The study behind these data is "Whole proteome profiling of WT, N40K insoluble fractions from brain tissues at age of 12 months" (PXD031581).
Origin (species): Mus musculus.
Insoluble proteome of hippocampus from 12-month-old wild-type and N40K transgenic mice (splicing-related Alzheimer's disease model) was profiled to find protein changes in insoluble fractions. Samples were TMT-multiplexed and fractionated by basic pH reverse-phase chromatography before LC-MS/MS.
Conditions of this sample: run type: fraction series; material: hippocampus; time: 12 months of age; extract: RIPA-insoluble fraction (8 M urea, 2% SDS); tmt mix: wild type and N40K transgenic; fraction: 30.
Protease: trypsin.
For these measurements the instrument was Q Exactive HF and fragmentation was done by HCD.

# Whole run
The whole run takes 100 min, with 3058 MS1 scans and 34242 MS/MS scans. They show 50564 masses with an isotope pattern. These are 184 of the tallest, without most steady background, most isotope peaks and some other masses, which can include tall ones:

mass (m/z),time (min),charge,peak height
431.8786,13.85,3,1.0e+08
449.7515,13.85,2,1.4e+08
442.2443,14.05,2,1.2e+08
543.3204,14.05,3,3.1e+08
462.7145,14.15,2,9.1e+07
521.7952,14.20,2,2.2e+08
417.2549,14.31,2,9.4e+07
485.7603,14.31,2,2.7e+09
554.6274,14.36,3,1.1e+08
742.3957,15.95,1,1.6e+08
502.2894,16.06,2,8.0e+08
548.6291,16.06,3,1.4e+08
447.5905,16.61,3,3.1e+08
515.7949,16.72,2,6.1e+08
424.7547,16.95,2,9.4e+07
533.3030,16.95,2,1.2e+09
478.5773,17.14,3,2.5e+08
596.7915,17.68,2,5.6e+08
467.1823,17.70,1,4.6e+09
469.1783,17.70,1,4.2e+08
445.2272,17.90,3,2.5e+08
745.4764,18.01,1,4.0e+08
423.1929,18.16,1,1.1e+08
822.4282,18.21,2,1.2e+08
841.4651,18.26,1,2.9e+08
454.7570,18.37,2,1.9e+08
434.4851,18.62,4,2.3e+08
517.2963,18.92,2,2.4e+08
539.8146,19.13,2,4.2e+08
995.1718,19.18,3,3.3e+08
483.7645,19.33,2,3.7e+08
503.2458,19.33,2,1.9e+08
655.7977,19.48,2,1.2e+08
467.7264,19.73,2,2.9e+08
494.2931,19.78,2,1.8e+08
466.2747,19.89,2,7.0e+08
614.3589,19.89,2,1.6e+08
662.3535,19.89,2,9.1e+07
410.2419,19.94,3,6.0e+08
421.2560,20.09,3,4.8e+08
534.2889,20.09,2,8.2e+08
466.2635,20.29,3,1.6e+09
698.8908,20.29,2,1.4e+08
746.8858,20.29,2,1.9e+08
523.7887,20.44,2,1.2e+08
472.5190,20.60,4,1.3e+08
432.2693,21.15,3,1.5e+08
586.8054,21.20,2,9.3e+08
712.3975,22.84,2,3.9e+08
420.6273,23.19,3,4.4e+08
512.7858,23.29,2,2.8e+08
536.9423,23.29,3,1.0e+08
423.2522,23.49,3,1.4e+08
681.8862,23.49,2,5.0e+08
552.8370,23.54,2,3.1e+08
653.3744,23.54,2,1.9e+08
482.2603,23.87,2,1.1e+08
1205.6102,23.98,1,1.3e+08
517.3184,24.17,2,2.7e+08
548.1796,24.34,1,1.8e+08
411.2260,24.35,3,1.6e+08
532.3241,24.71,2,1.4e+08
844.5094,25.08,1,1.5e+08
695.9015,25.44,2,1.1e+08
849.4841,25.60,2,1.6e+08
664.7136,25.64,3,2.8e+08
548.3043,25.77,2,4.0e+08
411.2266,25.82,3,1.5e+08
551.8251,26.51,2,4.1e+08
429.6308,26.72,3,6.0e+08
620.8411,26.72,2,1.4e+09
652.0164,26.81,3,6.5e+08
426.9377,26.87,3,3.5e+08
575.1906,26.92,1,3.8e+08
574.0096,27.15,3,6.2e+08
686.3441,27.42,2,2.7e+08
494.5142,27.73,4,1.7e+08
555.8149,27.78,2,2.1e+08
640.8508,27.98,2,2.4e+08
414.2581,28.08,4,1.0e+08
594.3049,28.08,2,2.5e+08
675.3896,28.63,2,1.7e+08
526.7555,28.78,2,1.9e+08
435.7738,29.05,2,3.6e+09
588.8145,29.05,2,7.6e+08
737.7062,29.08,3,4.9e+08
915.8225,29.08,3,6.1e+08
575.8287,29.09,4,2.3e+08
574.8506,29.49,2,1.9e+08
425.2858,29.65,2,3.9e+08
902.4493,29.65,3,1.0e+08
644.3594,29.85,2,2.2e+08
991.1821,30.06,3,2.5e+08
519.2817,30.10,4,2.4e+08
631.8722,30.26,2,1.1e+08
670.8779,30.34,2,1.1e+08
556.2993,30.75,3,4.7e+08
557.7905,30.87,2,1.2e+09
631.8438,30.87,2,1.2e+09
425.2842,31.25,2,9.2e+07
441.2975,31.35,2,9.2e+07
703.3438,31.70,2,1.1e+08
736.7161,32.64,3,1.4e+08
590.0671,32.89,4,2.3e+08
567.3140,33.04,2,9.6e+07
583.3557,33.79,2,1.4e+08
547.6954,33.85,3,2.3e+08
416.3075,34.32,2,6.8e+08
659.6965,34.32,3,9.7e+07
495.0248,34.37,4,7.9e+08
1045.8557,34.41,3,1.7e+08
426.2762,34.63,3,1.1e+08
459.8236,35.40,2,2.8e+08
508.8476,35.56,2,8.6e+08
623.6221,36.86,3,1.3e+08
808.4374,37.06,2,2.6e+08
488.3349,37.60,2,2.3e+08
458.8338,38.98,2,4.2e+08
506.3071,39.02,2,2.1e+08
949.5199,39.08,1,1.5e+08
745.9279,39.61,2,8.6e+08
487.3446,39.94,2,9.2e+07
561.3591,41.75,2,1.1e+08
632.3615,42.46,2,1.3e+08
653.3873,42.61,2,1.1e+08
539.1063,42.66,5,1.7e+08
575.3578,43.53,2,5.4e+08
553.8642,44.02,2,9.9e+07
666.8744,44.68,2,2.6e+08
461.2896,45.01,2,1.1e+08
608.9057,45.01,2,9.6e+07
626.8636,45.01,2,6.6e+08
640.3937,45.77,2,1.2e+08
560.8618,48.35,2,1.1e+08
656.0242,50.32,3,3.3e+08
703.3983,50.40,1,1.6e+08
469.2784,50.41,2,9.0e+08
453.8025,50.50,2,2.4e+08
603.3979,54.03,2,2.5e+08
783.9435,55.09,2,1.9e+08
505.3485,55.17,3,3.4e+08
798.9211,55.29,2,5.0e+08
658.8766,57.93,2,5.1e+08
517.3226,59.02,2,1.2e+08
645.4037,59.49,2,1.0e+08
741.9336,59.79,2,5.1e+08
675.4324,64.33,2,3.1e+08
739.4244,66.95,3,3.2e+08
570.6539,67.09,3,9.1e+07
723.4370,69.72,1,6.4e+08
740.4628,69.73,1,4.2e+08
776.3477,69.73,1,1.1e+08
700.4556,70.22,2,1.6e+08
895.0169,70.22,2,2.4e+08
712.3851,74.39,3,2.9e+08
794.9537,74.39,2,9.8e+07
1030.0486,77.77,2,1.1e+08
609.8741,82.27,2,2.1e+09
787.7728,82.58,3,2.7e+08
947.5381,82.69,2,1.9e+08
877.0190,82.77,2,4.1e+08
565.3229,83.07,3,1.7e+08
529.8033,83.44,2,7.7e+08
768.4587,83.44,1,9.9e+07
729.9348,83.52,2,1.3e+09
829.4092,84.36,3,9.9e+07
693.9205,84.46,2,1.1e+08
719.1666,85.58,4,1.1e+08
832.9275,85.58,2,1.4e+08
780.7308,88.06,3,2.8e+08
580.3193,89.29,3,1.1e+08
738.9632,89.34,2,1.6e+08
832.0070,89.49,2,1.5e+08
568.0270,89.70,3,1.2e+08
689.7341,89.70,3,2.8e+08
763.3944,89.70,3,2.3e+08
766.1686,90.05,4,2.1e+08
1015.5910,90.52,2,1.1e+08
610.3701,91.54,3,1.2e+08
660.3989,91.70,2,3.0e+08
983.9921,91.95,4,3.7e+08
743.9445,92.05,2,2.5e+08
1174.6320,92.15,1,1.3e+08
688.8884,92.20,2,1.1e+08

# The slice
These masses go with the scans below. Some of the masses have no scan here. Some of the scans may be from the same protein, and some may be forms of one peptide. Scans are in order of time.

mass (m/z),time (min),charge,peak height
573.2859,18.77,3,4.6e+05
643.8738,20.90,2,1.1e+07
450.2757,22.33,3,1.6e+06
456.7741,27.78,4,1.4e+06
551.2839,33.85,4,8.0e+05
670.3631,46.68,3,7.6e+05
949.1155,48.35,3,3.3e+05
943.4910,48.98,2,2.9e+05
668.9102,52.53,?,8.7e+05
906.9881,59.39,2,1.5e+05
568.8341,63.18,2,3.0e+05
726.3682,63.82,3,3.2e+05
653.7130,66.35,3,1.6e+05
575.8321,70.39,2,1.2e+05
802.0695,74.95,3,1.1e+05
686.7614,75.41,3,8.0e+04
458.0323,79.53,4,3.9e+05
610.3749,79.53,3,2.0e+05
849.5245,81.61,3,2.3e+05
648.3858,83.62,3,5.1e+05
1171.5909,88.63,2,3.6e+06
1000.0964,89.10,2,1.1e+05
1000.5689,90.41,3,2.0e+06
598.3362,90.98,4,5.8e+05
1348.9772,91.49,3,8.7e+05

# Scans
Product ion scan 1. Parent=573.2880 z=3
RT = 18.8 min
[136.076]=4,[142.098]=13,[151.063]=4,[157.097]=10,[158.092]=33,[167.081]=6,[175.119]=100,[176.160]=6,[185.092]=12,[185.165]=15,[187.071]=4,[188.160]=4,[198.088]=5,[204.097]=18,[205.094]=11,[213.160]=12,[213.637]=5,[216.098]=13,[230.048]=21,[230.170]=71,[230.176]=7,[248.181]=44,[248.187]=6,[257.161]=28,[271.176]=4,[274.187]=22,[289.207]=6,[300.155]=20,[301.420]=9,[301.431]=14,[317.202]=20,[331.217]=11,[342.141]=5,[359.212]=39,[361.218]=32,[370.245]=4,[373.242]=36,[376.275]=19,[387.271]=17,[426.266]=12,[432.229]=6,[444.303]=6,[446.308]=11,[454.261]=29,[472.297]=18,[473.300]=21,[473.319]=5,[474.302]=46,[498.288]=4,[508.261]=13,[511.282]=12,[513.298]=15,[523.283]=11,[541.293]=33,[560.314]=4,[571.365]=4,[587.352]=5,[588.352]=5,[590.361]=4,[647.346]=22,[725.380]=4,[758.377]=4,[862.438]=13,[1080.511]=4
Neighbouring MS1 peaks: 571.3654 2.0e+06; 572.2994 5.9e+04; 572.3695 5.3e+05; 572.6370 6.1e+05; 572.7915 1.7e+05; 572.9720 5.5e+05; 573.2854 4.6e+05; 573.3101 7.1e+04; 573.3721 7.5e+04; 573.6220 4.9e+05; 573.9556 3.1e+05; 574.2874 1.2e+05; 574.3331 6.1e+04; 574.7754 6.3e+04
Identified fragments: y1-17 = 158.092, y1 = 175.119, whole tag = 230.170, y2-17 = 271.176, a1 = 289.207, b1 = 317.202, a2 = 426.266, b2 = 454.261, a3 = 513.298, b3-18 = 523.283, b3 = 541.293, y5 = 560.314, y6 = 647.346, b5 = 725.380, y7-17 = 758.377, y8 = 862.438, y10 = 1080.511
Shortlist:
#1 (tmt)-SHSPSMSQSGSQLR - 99%

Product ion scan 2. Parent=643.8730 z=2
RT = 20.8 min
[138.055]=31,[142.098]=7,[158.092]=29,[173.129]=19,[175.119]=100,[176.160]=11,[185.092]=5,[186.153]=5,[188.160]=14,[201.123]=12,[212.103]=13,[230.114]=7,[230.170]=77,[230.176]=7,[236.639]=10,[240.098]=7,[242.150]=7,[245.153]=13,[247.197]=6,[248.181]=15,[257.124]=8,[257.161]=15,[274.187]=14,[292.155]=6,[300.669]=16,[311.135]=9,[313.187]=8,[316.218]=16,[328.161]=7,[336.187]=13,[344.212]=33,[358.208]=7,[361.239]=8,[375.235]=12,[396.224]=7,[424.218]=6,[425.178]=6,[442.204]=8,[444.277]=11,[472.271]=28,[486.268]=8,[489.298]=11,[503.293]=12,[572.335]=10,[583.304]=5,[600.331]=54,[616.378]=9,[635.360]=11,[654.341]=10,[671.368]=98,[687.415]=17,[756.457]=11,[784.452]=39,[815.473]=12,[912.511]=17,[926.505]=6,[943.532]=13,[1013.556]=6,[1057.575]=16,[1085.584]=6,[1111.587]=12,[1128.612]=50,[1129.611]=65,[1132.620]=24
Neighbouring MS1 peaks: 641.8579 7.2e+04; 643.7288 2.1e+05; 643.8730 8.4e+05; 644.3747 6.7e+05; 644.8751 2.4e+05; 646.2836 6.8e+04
Identified fragments: y1-17 = 158.092, TV-28 internal = 173.129, y1 = 175.119, TV internal = 201.123, QT-18 internal = 212.103, QT internal = 230.114, whole tag = 230.170, IQ internal = 242.150, QQ internal = 257.124, y2-17 = 257.161, y2 = 274.187, QAI internal = 313.187, a1 = 316.218, QQA internal = 328.161, b1 = 344.212, y3-17 = 358.208, y3 = 375.235, a2 = 444.277, b2 = 472.271, y4-17 = 486.268, y4 = 503.293, a3 = 572.335, b3-17 = 583.304, b3 = 600.331, y5 = 616.378, parent-17^2 = 635.360, b4-17 = 654.341, b4 = 671.368, y6 = 687.415, a5 = 756.457, b5 = 784.452, y7 = 815.473, b6 = 912.511, y8-17 = 926.505, y8 = 943.532, b7 = 1013.556
Shortlist:
#1 (tmt)-NQQAIQTVR - 99%

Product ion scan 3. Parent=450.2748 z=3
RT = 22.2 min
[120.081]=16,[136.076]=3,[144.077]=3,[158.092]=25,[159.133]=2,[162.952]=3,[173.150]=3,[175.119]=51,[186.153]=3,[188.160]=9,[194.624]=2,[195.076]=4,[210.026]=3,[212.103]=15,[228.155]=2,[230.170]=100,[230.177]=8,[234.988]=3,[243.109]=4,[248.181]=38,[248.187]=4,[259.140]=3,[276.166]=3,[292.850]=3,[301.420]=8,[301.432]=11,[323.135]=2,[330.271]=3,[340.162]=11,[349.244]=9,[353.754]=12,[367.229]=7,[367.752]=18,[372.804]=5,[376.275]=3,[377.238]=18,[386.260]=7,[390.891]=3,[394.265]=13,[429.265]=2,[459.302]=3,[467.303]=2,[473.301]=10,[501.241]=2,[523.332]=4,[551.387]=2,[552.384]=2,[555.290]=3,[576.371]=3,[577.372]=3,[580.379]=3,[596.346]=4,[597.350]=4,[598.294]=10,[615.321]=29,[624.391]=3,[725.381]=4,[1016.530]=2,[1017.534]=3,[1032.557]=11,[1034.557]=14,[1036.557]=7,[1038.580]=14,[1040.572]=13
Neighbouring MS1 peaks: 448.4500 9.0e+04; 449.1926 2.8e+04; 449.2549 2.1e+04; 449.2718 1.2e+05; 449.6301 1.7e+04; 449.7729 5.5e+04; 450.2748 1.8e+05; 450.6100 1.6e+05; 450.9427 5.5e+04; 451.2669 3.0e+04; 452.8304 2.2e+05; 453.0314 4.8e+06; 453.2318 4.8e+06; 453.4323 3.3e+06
Identified fragments: F immonium = 120.081, y1-17 = 158.092, y1 = 175.119, whole tag = 230.170, y2-17 = 259.140, y2 = 276.166, PNQ internal = 340.162, a1 = 349.244, b2^2 = 367.752, b1 = 377.238, b4^2 = 473.301, y4-17 = 501.241, y5-17 = 598.294, y5 = 615.321
Shortlist:
#1 (tmt)-FK(tmt)PNQTR - 80%

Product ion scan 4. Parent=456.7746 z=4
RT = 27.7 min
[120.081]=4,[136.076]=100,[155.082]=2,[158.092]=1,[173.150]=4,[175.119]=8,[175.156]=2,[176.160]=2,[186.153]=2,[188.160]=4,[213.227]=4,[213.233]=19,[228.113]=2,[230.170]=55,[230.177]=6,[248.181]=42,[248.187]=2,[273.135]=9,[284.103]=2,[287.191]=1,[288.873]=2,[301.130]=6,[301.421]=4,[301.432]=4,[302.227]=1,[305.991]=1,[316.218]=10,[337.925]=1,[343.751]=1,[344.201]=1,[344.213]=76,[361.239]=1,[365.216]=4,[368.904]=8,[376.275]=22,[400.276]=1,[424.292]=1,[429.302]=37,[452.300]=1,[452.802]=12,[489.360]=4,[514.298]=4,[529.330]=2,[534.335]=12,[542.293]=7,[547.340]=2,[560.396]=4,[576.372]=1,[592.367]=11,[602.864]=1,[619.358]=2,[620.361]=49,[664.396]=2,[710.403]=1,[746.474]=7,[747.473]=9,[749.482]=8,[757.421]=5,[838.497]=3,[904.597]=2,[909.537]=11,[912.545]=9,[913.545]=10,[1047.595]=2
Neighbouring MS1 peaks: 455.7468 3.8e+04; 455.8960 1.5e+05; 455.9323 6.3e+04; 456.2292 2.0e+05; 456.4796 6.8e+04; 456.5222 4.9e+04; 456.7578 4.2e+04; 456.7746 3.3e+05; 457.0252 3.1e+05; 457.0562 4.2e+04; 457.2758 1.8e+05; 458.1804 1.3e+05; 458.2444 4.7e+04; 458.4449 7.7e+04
Identified fragments: Y immonium = 136.076, whole tag = 230.170, YH-28 internal = 273.135, YH internal = 301.130, a1 = 316.218, b1 = 344.213, y1 = 376.275, y3^2 = 424.292, a2 = 429.302, y4^2 = 452.802, GNK(tmt) internal = 529.330, y5^2 = 534.335, a3 = 592.367, y6^2 = 602.864, b3 = 620.361, b4 = 757.421, y4 = 904.597, parent^2 = 912.545
Shortlist:
#1 (tmt)-NIYHYGNK(tmt)K(tmt) - 99%

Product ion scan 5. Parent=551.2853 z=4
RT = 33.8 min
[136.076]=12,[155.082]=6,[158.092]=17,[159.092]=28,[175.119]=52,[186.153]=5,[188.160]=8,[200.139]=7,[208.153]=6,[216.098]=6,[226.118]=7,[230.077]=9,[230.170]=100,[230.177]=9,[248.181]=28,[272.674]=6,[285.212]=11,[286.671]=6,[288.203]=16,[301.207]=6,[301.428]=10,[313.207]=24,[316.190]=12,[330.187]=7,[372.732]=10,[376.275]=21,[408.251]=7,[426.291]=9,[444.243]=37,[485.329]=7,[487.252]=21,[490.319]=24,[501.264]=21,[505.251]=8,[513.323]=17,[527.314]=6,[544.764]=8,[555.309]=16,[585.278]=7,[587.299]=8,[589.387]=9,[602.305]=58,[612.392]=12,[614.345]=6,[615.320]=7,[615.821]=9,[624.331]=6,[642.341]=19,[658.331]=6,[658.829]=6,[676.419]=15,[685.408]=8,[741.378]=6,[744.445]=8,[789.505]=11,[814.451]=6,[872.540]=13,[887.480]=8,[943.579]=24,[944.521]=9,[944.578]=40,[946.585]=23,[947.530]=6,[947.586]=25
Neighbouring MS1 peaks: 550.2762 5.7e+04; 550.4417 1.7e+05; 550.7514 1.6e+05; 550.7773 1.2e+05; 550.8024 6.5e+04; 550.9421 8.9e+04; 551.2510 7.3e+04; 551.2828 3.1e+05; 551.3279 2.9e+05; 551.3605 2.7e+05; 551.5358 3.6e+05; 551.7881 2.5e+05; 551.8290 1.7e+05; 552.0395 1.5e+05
Identified fragments: y1-17 = 158.092, W immonium = 159.092, y1 = 175.119, whole tag = 230.170, b3^2 = 286.671, b4^2 = 330.187, b6^2 = 444.243, y8^2 = 487.252, b7^2 = 501.264, y4 = 505.251, y9^2 = 544.764, b3-17 = 555.309, y5-17 = 585.278, y5 = 602.305, b9^2 = 615.320, b9^2 iso1 = 615.821, b4-17 = 642.341, y11^2 = 658.331, b10^2 = 658.829, y6-17 = 741.378, b6 = 887.480
Shortlist:
#1 (tmt)-RGESLDNLDSQRPGSWR - 99%

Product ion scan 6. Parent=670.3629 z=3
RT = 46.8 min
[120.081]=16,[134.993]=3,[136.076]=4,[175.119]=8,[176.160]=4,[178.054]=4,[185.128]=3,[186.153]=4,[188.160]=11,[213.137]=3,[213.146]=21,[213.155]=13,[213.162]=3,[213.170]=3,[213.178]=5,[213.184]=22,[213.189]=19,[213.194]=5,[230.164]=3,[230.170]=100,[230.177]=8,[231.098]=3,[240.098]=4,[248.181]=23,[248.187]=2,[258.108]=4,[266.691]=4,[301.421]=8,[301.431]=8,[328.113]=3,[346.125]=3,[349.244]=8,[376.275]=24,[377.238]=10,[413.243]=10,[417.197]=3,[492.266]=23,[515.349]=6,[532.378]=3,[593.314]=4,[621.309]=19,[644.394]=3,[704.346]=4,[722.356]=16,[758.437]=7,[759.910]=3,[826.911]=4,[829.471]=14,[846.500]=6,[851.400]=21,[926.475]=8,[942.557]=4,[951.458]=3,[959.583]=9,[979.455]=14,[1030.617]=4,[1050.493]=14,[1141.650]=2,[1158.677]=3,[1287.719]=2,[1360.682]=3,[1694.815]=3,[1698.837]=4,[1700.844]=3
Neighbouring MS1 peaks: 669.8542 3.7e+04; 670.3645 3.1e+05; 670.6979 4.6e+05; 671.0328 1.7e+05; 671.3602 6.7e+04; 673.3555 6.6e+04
Identified fragments: F immonium = 120.081, AL internal = 185.128, whole tag = 230.170, ET internal = 231.098, EQ-18 internal = 240.098, EQ internal = 258.108, y2^2 = 266.691, DET-18 internal = 328.113, DET internal = 346.125, a1 = 349.244, y1 = 376.275, b1 = 377.238, b2 = 492.266, y2-17 = 515.349, y2 = 532.378, a3 = 593.314, b3 = 621.309, y3-17 = 644.394, b4-18 = 704.346, b4 = 722.356, y4-17 = 758.437, y5-17 = 829.471, y5 = 846.500, b5 = 851.400, y6-17 = 942.557, a6 = 951.458, y6 = 959.583, b6 = 979.455, y7 = 1030.617, b7 = 1050.493, y8-17 = 1141.650, y8 = 1158.677, y9 = 1287.719
Shortlist:
#1 (tmt)-FDETEQALANERK(tmt) - 99%

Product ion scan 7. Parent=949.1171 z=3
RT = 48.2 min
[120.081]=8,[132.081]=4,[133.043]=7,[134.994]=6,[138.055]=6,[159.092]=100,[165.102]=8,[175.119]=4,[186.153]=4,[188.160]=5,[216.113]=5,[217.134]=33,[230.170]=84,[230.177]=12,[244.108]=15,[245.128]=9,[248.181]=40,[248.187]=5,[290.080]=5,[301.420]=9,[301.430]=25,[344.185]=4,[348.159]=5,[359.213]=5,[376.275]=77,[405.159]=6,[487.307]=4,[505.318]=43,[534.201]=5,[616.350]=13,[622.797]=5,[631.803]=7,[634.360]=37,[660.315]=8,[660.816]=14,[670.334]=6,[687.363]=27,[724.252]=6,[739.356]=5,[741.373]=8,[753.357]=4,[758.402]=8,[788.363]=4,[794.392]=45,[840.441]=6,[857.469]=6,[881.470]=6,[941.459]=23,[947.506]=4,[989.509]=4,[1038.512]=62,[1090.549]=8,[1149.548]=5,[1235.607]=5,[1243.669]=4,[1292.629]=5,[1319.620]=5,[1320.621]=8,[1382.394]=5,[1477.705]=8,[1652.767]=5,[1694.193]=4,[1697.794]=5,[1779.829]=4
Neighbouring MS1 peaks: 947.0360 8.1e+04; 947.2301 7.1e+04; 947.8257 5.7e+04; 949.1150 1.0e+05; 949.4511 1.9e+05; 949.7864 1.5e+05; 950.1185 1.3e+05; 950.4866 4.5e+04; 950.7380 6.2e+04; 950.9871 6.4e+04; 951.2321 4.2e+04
Identified fragments: F immonium = 120.081, C(cam) immonium = 133.043, W immonium = 159.092, GW-28 internal = 216.113, PF-28 internal = 217.134, whole tag = 230.170, GW internal = 244.108, PF internal = 245.128, C(cam)E internal = 290.080, b4^2 = 344.185, b1 = 359.213, y1 = 376.275, PFC(cam) internal = 405.159, y2-18 = 487.307, y2 = 505.318, PFC(cam)E internal = 534.201, y3-18 = 616.350, b10-18^2 = 622.797, b10^2 = 631.803, y3 = 634.360, b11^2 = 660.315, b4-17 = 670.334, b4 = 687.363, b5-17 = 741.373, b12^2 = 753.357, b5 = 758.402, b13-17^2 = 788.363, y4 = 794.392, b6-17 = 840.441, b6 = 857.469, y5 = 941.459, y6 = 1038.512, y7-17 = 1149.548, b11 = 1319.620, b11 iso1 = 1320.621, y12-18 = 1652.767
Shortlist:
#1 (tmt)-ERGDAVC(cam)TGSGWSSQPFC(cam)EEK(tmt) - 99%

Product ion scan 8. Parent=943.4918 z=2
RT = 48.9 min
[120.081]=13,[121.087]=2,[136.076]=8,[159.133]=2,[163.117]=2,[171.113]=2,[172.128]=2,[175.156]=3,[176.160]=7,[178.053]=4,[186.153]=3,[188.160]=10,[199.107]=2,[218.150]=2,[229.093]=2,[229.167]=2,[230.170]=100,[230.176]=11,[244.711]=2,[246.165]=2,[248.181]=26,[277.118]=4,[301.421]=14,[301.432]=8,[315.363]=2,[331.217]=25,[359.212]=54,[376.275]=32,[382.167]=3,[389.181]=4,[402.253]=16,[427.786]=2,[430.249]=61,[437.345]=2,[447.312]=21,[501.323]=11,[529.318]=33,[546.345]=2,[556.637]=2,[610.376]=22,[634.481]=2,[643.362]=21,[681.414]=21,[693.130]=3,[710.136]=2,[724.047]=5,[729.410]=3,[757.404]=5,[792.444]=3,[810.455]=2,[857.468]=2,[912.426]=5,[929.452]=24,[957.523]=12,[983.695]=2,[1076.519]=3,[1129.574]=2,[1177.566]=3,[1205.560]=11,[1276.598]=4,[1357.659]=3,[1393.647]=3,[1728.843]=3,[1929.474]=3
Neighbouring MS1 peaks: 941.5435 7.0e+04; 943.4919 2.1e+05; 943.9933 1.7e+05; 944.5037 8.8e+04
Identified fragments: F immonium = 120.081, Y immonium = 136.076, AV internal = 171.113, NN internal = 229.093, whole tag = 230.170, FE internal = 277.118, a1 = 331.217, b1 = 359.212, y1 = 376.275, a2 = 402.253, b2 = 430.249, y2 = 447.312, a3 = 501.323, b3 = 529.318, y3 = 610.376, b4 = 643.362, y4 = 681.414, a5 = 729.410, b5 = 757.404, y5-18 = 792.444, y5 = 810.455, b7-17 = 912.426, b7 = 929.452, y6 = 957.523, b8 = 1076.519, y8 = 1129.574, a9 = 1177.566, b9 = 1205.560, b10 = 1276.598, y10 = 1357.659
Shortlist:
#1 (tmt)-EAVNNGDFEAYAK(tmt) - 99%

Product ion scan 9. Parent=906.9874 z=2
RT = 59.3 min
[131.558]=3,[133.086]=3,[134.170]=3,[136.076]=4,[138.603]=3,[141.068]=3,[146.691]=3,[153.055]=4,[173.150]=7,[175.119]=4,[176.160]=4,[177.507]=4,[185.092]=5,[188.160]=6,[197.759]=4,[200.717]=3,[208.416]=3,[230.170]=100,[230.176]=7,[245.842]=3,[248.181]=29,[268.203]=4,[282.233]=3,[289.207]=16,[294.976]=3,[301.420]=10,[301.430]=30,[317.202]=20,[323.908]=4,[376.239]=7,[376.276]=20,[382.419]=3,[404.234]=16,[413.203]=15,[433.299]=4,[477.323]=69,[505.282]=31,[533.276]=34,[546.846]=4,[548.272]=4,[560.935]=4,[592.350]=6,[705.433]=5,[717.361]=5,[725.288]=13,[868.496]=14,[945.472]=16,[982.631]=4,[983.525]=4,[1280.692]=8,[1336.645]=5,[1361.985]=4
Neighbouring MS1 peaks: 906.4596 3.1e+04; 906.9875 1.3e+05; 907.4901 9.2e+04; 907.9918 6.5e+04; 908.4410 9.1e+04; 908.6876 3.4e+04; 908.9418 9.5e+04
Identified fragments: Y immonium = 136.076, PS internal = 185.092, whole tag = 230.170, a1 = 289.207, b1 = 317.202, a2 = 376.239, y1 = 376.276, b2 = 404.234, PSID internal = 413.203, y2 = 477.323, a3 = 505.282, b3 = 533.276, y3 = 592.350, y4 = 705.433, b5 = 717.361, y5 = 868.496, b7 = 945.472, y6 = 983.525, y9 = 1280.692, b10 = 1336.645
Shortlist:
#1 (tmt)-SSEPSIDYLDTK(tmt) - 99%

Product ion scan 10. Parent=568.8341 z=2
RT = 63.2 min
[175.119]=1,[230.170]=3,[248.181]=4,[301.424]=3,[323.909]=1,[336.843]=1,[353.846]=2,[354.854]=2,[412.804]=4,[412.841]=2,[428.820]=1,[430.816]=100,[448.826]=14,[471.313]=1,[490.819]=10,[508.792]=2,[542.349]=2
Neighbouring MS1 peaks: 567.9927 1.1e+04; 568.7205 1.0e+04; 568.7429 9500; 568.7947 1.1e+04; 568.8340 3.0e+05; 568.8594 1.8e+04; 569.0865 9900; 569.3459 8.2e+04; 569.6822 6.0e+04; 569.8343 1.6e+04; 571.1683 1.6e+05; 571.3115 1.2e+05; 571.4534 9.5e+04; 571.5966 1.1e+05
Identified fragments: no assignments
Shortlist: no reliable match

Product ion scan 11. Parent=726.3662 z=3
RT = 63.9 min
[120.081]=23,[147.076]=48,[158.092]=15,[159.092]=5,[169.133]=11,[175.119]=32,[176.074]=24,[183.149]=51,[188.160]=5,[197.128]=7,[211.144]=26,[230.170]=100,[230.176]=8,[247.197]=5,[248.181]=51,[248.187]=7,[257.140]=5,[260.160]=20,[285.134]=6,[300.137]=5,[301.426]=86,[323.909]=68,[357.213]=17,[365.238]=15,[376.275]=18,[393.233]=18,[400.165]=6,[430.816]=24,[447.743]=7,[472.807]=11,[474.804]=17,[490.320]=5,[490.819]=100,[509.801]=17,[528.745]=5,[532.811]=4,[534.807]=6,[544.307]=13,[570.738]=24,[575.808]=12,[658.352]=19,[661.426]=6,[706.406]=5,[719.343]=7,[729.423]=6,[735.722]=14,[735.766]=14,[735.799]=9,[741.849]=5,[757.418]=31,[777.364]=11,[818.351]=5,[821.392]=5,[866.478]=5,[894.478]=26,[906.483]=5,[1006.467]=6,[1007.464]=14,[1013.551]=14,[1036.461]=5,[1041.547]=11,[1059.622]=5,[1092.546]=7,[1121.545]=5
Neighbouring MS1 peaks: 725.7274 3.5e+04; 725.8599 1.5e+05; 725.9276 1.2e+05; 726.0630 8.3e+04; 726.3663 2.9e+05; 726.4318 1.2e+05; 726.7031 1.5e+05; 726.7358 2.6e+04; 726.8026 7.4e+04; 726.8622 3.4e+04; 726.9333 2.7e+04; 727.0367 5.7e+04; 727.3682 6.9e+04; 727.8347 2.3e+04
Identified fragments: F immonium = 120.081, y1 = 147.076, W immonium = 159.092, whole tag = 230.170, y2 = 260.160, y3 = 357.213, b5^2 = 447.743, b2 = 544.307, b3 = 658.352, a4 = 729.423, b10^2 = 741.849, b4 = 757.418, b11^2 = 777.364, a5 = 866.478, b5 = 894.478, a6 = 1013.551, b6 = 1041.547
Shortlist:
#1 (tmt)-WQNVHFHC(cam)SGAPVAPLQ - 99%

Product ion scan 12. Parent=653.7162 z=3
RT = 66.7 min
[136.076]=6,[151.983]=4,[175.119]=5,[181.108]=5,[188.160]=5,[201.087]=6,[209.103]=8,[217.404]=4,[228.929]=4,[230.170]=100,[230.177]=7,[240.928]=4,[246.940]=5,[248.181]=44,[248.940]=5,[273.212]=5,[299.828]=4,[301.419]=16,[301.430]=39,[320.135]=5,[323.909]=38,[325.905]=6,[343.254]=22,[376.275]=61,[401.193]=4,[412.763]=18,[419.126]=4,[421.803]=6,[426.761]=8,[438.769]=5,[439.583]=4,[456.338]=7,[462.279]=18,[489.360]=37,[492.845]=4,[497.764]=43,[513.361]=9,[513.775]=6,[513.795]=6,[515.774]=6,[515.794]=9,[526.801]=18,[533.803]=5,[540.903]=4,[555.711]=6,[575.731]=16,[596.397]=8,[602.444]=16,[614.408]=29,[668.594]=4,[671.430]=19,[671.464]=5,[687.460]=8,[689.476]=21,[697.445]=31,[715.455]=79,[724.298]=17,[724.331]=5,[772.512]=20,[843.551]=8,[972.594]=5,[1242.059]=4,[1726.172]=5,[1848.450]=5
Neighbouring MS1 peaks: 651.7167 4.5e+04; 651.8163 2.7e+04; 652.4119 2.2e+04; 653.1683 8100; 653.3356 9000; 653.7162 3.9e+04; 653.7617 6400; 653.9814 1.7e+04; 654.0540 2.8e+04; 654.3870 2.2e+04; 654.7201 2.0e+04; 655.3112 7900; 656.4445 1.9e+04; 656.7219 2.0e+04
Identified fragments: whole tag = 230.170, b1 = 343.254, y1 = 376.275, b6^2 = 426.761, b2 = 456.338, b7^2 = 462.279, y2 = 489.360, b3 = 513.361, b8^2 = 526.801, b4-18 = 596.397, y3 = 602.444, b4 = 614.408, y4-18 = 671.464, a5 = 687.460, y4 = 689.476, b5-18 = 697.445, b5 = 715.455, y5-64 = 772.512, y6-64 = 843.551, y7-64 = 972.594
Shortlist:
#1 (tmt)-LLGTTHAEAM(ox)SILK(tmt) - 99%

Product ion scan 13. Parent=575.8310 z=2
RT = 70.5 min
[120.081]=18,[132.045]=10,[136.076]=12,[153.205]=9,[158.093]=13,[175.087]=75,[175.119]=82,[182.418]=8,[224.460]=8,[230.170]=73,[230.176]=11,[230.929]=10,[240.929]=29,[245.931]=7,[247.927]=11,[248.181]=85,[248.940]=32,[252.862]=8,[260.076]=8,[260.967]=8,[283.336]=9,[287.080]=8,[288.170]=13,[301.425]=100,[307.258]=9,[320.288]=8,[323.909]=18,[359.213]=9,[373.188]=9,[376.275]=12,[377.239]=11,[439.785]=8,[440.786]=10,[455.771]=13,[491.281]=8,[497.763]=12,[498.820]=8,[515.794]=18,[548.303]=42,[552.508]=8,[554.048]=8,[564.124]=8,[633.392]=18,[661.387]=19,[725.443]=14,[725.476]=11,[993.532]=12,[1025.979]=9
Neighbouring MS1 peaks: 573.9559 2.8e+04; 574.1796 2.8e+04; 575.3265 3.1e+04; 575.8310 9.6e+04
Identified fragments: no assignments
Shortlist: unidentified

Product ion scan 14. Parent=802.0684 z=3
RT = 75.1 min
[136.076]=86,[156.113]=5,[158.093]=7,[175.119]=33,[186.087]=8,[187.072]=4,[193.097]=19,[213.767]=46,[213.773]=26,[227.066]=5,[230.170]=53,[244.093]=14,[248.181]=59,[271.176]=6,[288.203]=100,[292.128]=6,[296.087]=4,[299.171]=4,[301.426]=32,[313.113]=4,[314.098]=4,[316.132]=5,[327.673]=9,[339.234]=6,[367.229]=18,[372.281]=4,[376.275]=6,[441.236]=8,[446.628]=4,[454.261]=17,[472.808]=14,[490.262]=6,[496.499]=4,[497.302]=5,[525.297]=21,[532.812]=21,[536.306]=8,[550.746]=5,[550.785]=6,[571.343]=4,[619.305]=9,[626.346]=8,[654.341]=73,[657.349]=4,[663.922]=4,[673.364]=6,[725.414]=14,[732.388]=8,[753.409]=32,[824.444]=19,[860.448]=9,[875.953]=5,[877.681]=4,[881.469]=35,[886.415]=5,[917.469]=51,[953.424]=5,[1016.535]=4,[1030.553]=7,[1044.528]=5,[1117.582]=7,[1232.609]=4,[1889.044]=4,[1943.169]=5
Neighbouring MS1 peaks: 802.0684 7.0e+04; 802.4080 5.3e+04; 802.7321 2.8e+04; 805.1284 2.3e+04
Identified fragments: Y immonium = 136.076, y1-17 = 158.093, y1 = 175.119, GQ internal = 186.087, whole tag = 230.170, QD internal = 244.093, y2-17 = 271.176, y2 = 288.203, YQ internal = 292.128, IGQ internal = 299.171, b4^2 = 327.673, a1 = 339.234, b1 = 367.229, b7^2 = 441.236, b2 = 454.261, y4 = 490.262, a3 = 497.302, b3 = 525.297, y10-17^2 = 550.785, y5 = 619.305, a4 = 626.346, b4 = 654.341, a5 = 725.414, y6 = 732.388, b5 = 753.409, b6 = 824.444, y7 = 860.448, b7 = 881.469, y8 = 917.469, a8 = 1016.535, y9 = 1030.553, b8 = 1044.528, y10 = 1117.582, y11 = 1232.609
Shortlist:
#1 (tmt)-HSAEVAGYQDSIGQLESDLR - 99%

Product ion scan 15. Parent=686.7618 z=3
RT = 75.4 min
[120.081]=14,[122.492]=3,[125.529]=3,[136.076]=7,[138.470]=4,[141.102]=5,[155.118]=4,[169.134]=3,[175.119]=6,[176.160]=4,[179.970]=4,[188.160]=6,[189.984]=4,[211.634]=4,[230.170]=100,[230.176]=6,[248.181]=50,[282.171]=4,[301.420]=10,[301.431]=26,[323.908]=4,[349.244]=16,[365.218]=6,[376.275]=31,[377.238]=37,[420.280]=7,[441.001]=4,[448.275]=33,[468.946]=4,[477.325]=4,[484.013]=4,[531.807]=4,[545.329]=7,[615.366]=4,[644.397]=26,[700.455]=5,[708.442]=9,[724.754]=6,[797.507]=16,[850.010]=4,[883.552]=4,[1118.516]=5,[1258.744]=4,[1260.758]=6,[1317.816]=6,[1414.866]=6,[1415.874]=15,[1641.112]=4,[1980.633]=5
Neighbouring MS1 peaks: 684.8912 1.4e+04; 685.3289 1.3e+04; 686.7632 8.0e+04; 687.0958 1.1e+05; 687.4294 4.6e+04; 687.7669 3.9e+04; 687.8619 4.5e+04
Identified fragments: F immonium = 120.081, whole tag = 230.170, a1 = 349.244, APVP internal = 365.218, y1 = 376.275, b1 = 377.238, a2 = 420.280, b2 = 448.275, b3 = 545.329, b4 = 644.397, y4 = 700.455, y5 = 797.507, y10 = 1317.816, y11 = 1414.866
Shortlist:
#1 (tmt)-FAPVPPVAPRPPVQK(tmt) - 95%

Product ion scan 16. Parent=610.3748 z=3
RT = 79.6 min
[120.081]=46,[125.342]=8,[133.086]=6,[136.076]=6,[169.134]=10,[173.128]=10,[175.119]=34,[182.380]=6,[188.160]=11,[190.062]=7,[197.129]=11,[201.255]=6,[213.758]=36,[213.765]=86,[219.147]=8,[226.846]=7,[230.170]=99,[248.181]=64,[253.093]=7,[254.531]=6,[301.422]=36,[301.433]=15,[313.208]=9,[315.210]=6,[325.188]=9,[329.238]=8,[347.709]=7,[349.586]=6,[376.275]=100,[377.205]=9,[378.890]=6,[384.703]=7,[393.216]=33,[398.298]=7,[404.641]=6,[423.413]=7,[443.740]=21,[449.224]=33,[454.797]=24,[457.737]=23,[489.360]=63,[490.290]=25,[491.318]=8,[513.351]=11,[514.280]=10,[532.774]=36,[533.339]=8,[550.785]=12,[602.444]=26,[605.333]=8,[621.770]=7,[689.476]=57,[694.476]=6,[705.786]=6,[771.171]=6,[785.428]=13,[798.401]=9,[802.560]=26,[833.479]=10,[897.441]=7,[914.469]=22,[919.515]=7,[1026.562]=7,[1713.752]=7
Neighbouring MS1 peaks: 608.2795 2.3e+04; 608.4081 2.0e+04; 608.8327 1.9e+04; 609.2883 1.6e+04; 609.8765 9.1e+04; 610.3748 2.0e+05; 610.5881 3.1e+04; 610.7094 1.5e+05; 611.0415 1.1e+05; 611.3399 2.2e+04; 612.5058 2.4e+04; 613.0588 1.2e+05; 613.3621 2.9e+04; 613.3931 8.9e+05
Identified fragments: F immonium = 120.081, whole tag = 230.170, y1 = 376.275, b4-17^2 = 384.703, b4^2 = 393.216, b5-17^2 = 449.224, b5^2 = 457.737, y2 = 489.360, b6^2 = 514.280, b2 = 533.339, y3 = 602.444, b8-18^2 = 605.333, y4 = 689.476, b4 = 785.428, y5 = 802.560, b5-17 = 897.441, b5 = 914.469
Shortlist:
#1 (tmt)-FRHDEIISLLK(tmt) - 99%

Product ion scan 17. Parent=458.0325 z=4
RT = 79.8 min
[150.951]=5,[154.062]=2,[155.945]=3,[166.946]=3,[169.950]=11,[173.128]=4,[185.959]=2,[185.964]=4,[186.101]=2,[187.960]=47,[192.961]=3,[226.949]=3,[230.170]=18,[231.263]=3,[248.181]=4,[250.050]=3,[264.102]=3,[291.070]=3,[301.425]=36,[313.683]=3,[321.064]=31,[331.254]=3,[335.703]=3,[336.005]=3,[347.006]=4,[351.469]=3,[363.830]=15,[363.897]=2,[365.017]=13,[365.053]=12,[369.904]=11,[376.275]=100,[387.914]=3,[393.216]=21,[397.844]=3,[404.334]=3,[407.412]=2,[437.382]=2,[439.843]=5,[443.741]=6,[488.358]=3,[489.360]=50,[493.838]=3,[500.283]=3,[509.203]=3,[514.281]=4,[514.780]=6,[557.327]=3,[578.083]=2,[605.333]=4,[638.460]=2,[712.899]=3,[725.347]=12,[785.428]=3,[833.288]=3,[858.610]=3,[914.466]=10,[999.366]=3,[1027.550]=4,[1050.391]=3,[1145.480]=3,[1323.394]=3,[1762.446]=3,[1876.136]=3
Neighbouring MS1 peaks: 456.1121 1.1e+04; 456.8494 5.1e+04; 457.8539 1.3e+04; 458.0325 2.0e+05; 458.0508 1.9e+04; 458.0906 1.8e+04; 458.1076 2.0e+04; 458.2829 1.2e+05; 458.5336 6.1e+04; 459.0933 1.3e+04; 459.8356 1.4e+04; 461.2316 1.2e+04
The same neutral mass as scan 16, in a different charge state and at about the same time. The peaks in common include scan 16's b4, b4^2, b5, b6^2, y1 and y2.
Identified fragments: whole tag = 230.170, b3^2 = 335.703, y1 = 376.275, b4^2 = 393.216, y2 = 489.360, b6^2 = 514.281, b8-18^2 = 605.333, b4 = 785.428, b5 = 914.466, b6 = 1027.550
Shortlist:
#1 (tmt)-FRHDEIISLLK(tmt) - 99%

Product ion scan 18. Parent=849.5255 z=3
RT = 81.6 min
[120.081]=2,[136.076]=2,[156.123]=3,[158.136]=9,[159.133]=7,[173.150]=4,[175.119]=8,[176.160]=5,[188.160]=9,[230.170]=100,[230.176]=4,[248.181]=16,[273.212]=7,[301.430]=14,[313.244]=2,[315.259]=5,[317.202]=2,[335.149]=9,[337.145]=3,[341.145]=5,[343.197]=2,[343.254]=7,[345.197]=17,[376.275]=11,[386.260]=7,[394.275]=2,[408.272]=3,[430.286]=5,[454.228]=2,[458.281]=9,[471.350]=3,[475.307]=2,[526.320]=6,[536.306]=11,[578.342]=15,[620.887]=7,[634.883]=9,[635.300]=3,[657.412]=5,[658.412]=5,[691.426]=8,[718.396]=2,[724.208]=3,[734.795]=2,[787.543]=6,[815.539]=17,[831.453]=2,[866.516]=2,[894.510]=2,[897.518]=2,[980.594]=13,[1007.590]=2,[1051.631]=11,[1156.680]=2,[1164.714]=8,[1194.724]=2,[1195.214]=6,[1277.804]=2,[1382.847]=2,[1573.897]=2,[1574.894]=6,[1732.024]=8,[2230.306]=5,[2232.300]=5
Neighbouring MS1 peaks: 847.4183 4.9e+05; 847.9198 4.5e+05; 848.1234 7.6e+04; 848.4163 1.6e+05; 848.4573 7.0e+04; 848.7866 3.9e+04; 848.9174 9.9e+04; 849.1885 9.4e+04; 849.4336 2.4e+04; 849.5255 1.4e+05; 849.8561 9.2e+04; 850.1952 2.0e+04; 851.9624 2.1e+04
Identified fragments: whole tag = 230.170, a1 = 317.202, PEN internal = 341.145, b1 = 345.197, y1 = 376.275, b3^2 = 408.272, a2 = 430.286, PENL internal = 454.228, b2 = 458.281, y5^2 = 526.320, y2 = 536.306, b6^2 = 578.342, b7^2 = 634.883, b8^2 = 691.426, a3 = 787.543, b3 = 815.539, y4 = 980.594, y5 = 1051.631, y6 = 1164.714, y7 = 1277.804
Shortlist:
#1 (tmt)-DLK(tmt)PENLLLASK(tmt)C(cam)K(tmt) via the M+1 peak - 99%

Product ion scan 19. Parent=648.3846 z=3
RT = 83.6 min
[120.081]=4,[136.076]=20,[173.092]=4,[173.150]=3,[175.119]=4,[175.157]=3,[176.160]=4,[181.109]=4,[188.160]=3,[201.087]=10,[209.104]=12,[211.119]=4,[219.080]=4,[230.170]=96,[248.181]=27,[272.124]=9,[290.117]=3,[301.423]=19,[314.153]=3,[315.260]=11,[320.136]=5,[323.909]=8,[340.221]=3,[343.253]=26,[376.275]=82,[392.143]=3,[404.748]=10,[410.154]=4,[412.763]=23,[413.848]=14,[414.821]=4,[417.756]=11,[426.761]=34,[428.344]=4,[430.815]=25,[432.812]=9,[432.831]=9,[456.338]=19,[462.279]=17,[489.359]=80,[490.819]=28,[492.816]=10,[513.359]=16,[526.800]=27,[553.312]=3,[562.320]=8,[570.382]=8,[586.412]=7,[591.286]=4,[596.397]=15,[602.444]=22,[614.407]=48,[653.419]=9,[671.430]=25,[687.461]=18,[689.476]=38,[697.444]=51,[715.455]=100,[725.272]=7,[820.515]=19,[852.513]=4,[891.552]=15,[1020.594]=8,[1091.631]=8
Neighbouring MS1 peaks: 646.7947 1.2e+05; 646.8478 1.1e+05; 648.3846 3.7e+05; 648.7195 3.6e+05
Against scan 12, the neutral mass is about 15.99 Da lighter. The peaks in common include that scan's b5, b6^2, b7^2, b8^2, y1, y2, y3 and y4.
Identified fragments: AE-28 internal = 173.092, HA-28 internal = 181.109, AE internal = 201.087, HA internal = 209.104, MS internal = 219.080, whole tag = 230.170, AEA internal = 272.124, AMS internal = 290.117, a1 = 315.260, b1 = 343.253, y1 = 376.275, b6-18^2 = 417.756, b6^2 = 426.761, a2 = 428.344, b2 = 456.338, b7^2 = 462.279, y2 = 489.359, b3 = 513.359, b8^2 = 526.800, b9-18^2 = 553.312, b9^2 = 562.320, a4 = 586.412, b4-18 = 596.397, y3 = 602.444, b4 = 614.407, a5 = 687.461, y4 = 689.476, b5-18 = 697.444, b5 = 715.455, y5 = 820.515, b6 = 852.513, y6 = 891.552, y7 = 1020.594, y8 = 1091.631
Shortlist:
#1 (tmt)-LLGTTHAEAMSILK(tmt) - 99%

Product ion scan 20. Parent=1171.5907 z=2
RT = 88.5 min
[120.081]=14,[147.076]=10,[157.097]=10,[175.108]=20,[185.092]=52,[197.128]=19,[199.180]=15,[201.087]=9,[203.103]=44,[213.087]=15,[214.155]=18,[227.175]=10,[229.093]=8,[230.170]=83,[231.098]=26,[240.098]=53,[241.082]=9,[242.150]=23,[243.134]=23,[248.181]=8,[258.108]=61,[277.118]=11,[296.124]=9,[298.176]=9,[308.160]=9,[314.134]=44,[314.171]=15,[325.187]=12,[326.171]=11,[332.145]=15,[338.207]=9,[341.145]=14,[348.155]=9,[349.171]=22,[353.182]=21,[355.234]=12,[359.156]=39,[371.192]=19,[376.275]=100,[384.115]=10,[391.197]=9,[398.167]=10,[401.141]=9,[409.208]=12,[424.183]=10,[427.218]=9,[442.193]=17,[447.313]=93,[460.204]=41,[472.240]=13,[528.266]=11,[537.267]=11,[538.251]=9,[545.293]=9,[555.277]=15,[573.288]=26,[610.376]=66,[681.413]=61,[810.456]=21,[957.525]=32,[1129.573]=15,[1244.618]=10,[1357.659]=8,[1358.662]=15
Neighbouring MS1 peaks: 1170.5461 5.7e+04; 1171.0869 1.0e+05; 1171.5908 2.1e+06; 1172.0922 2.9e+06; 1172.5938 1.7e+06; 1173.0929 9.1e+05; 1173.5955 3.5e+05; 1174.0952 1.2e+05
Compared with scan 8, this peptide measures about 456.20 Da heavier. The peaks in common include scan 8's y1, y2, y3, y4, y5, y6, y8 and y10.
Identified fragments: F immonium = 120.081, a2 = 175.108, b2-18 = 185.092, LI-28 internal = 199.180, EA internal = 201.087, b2 = 203.103, TE-18 internal = 213.087, QL-28 internal = 214.155, LI internal = 227.175, NN internal = 229.093, whole tag = 230.170, TE internal = 231.098, EQ-18 internal = 240.098, QL internal = 242.150, IE internal = 243.134, EQ internal = 258.108, FE internal = 277.118, b3-18 = 314.134, IEA internal = 314.171, b3 = 332.145, TEQ-18 internal = 341.145, FEA internal = 348.155, EQL-18 internal = 353.182, QLI internal = 355.234, TEQ internal = 359.156, EQL internal = 371.192, y1 = 376.275, NNGD internal = 401.141, b4-18 = 442.193, y2 = 447.313, b4 = 460.204, TEQL internal = 472.240, a5 = 545.293, b5-18 = 555.277, b5 = 573.288, y3 = 610.376, y4 = 681.413, y5 = 810.456, y6 = 957.525, y8 = 1129.573, y10 = 1357.659
Shortlist:
#1 TTEQLIEAVNNGDFEAYAK(tmt) - 99%

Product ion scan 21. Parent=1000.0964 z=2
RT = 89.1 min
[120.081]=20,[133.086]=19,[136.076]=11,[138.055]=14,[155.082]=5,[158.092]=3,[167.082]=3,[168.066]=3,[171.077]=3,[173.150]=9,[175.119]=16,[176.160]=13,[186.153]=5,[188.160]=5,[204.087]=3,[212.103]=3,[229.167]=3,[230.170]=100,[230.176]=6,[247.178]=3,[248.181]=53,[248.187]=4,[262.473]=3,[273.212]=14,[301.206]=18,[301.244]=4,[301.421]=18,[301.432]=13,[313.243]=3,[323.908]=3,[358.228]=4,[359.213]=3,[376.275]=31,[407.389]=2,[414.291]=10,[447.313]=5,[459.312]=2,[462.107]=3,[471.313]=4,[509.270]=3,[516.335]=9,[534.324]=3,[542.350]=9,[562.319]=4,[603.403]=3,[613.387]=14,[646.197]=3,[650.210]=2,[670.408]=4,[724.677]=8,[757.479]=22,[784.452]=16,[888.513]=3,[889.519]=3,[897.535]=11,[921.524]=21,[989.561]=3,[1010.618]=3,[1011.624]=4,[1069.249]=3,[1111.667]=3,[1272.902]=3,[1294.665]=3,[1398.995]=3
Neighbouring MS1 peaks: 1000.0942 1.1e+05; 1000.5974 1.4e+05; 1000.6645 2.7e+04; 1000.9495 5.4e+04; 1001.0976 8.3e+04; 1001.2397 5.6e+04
Identified fragments: PGG internal = 212.103, whole tag = 230.170, a1 = 273.212, b1 = 301.206, y1 = 376.275, b2 = 414.291, y2 = 447.313, b3 = 471.313, b4 = 542.350, y4 = 603.403, b5 = 670.408, y6 = 757.479, b6 = 784.452, y7 = 888.513, y7 iso1 = 889.519, b7 = 897.535, y8 = 989.561, b8 = 1010.618, b9 = 1111.667
Shortlist:
#1 (tmt)-AIGAQNLLTMPGGVAK(tmt) - 99%

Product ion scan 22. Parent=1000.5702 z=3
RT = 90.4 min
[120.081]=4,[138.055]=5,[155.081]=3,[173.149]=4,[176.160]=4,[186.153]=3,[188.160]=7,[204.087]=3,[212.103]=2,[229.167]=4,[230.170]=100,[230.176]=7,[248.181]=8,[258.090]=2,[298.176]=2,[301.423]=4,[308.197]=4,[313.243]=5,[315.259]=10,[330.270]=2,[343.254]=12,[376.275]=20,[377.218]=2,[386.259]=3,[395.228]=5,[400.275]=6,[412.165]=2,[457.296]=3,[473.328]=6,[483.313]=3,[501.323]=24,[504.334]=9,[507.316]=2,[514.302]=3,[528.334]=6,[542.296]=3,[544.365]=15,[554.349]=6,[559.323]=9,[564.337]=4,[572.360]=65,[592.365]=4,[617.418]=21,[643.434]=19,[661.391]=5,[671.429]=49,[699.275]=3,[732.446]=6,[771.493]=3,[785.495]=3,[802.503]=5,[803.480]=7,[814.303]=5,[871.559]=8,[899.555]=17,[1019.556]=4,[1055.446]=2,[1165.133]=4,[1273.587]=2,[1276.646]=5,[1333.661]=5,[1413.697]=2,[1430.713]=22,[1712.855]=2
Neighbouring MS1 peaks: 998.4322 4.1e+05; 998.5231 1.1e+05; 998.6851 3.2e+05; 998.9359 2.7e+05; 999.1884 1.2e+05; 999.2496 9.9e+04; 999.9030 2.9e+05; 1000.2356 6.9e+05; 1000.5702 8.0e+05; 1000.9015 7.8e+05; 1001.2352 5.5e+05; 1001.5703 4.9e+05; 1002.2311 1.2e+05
Identified fragments: F immonium = 120.081, PG internal = 155.081, whole tag = 230.170, PC(cam) internal = 258.090, PIS internal = 298.176, PPI internal = 308.197, a1 = 315.259, b1 = 343.254, y1 = 376.275, PPIS internal = 395.228, b2 = 400.275, PGPC(cam) internal = 412.165, a3 = 473.328, b3-18 = 483.313, b3 = 501.323, y2 = 504.334, PPISF internal = 542.296, a4 = 544.365, b4-18 = 554.349, b4 = 572.360, SFK(tmt) internal = 592.365, y3 = 617.418, a5 = 643.434, b5 = 671.429, y4 = 732.446, b11^2 = 785.495, PISFK(tmt) internal = 802.503, y5 = 803.480, PPISFK(tmt) internal = 899.555, y7 = 1019.556, y17^2 = 1165.133, y9 = 1276.646, y10 = 1333.661, y11-17 = 1413.697, y11 = 1430.713
Shortlist:
#1 (tmt)-LGTAVPPISFK(tmt)PGPC(cam)SEADLQK(tmt) - 99%

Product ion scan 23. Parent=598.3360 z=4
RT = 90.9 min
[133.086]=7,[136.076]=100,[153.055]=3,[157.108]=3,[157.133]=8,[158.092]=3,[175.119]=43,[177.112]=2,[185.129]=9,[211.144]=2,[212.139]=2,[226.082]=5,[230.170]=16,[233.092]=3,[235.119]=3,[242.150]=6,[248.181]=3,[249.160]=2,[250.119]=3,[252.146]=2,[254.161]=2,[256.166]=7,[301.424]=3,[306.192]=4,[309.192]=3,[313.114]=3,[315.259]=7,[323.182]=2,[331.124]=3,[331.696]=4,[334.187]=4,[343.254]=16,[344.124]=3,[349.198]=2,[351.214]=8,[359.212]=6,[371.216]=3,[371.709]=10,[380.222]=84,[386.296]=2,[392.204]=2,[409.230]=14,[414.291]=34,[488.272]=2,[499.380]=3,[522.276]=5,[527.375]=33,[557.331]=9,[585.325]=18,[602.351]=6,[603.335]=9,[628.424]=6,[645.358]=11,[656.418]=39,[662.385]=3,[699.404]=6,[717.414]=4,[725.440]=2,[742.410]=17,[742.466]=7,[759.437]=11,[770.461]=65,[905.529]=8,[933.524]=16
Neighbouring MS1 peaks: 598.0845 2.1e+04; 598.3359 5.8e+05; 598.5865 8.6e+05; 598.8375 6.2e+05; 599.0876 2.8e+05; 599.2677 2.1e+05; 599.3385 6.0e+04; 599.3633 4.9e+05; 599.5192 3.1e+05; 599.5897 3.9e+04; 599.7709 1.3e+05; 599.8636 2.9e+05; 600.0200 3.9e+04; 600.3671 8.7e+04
Identified fragments: Y immonium = 136.076, y1-18 = 157.108, AL-28 internal = 157.133, y1-17 = 158.092, y1 = 175.119, AL internal = 185.129, whole tag = 230.170, PH internal = 235.119, LQ internal = 242.150, PR internal = 254.161, LAA internal = 256.166, QSD-18 internal = 313.114, a1 = 315.259, y5-17^2 = 323.182, QSD internal = 331.124, y5^2 = 331.696, b1 = 343.254, PPR internal = 351.214, y6-17^2 = 371.709, y6^2 = 380.222, a2 = 386.296, y3-17 = 392.204, y3 = 409.230, b2 = 414.291, PRPH internal = 488.272, a3 = 499.380, b3 = 527.375, PPRPH internal = 585.325, a4 = 628.424, y5-17 = 645.358, b4 = 656.418, y5 = 662.385, y6-17 = 742.410, a5 = 742.466, y6 = 759.437, b5 = 770.461, a6 = 905.529, b6 = 933.524
Shortlist:
#1 (tmt)-IALENYLAALQSDPPRPHR - 99%

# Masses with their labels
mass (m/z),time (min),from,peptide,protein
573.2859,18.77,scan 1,(tmt)-SHSPSMSQSGSQLR,Lmo7
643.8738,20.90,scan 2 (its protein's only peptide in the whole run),(tmt)-NQQAIQTVR,Phlda3 (rests on one peptide)
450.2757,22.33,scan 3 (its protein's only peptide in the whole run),(tmt)-FK(tmt)PNQTR (uncertain),"Nudt4, if the peptide is right (rests on one peptide)"
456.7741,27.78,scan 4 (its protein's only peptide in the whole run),(tmt)-NIYHYGNK(tmt)K(tmt),Dbr1 (rests on one peptide)
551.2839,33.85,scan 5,(tmt)-RGESLDNLDSQRPGSWR,Lmo7
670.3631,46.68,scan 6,(tmt)-FDETEQALANERK(tmt),Ddx46
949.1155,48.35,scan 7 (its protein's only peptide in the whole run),(tmt)-ERGDAVC(cam)TGSGWSSQPFC(cam)EEK(tmt),Cfh (rests on one peptide)
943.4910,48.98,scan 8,(tmt)-EAVNNGDFEAYAK(tmt),Camk2b
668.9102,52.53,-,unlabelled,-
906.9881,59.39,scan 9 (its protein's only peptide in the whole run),(tmt)-SSEPSIDYLDTK(tmt),Arhgap20 (rests on one peptide)
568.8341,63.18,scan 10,unlabelled,-
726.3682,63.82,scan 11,(tmt)-WQNVHFHC(cam)SGAPVAPLQ,Camk2b
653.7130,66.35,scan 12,(tmt)-LLGTTHAEAM(ox)SILK(tmt),Grip1
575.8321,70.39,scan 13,unlabelled,-
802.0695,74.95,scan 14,(tmt)-HSAEVAGYQDSIGQLESDLR,Ina
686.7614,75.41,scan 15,(tmt)-FAPVPPVAPRPPVQK(tmt),Sh3bp2
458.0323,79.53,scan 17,(tmt)-FRHDEIISLLK(tmt),Grip1
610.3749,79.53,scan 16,(tmt)-FRHDEIISLLK(tmt),Grip1
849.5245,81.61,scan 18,(tmt)-DLK(tmt)PENLLLASK(tmt)C(cam)K(tmt) via the M+1 peak,Camk2b (or a close relative)
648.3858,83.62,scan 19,(tmt)-LLGTTHAEAMSILK(tmt),Grip1
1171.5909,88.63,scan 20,TTEQLIEAVNNGDFEAYAK(tmt),Camk2b
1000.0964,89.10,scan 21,(tmt)-AIGAQNLLTMPGGVAK(tmt),Sh3bp2
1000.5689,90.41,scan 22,(tmt)-LGTAVPPISFK(tmt)PGPC(cam)SEADLQK(tmt),Lmo7
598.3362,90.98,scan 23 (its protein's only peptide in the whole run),(tmt)-IALENYLAALQSDPPRPHR,Cdebp (rests on one peptide)
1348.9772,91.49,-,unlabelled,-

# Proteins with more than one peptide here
- Scans 1, 5 and 22: 3 peptides of LIM domain only 7 (Lmo7, A0AAQ4VMW3). These scans cover residues 598-619, 1544-1560 and 1621-1634 of its 1713 residues.
- Scans 8, 11, 18 and 20: 4 peptides of Calcium/calmodulin-dependent protein kinase type II subunit beta (Camk2b, P28652). These scans cover residues 136-149, 417-435 and 526-542 of its 542 residues. 1 of the peptides could also come from a close relative.
- Scans 12, 16, 17 and 19: 2 peptides of Glutamate receptor-interacting protein 1 (Grip1, Q925T6). These scans cover residues 112-122 and 211-224 of its 1127 residues.
- Scans 15 and 21: 2 peptides of SH3 domain-binding protein 2 (Sh3bp2, Q06649). These scans cover residues 14-29 and 373-387 of its 559 residues.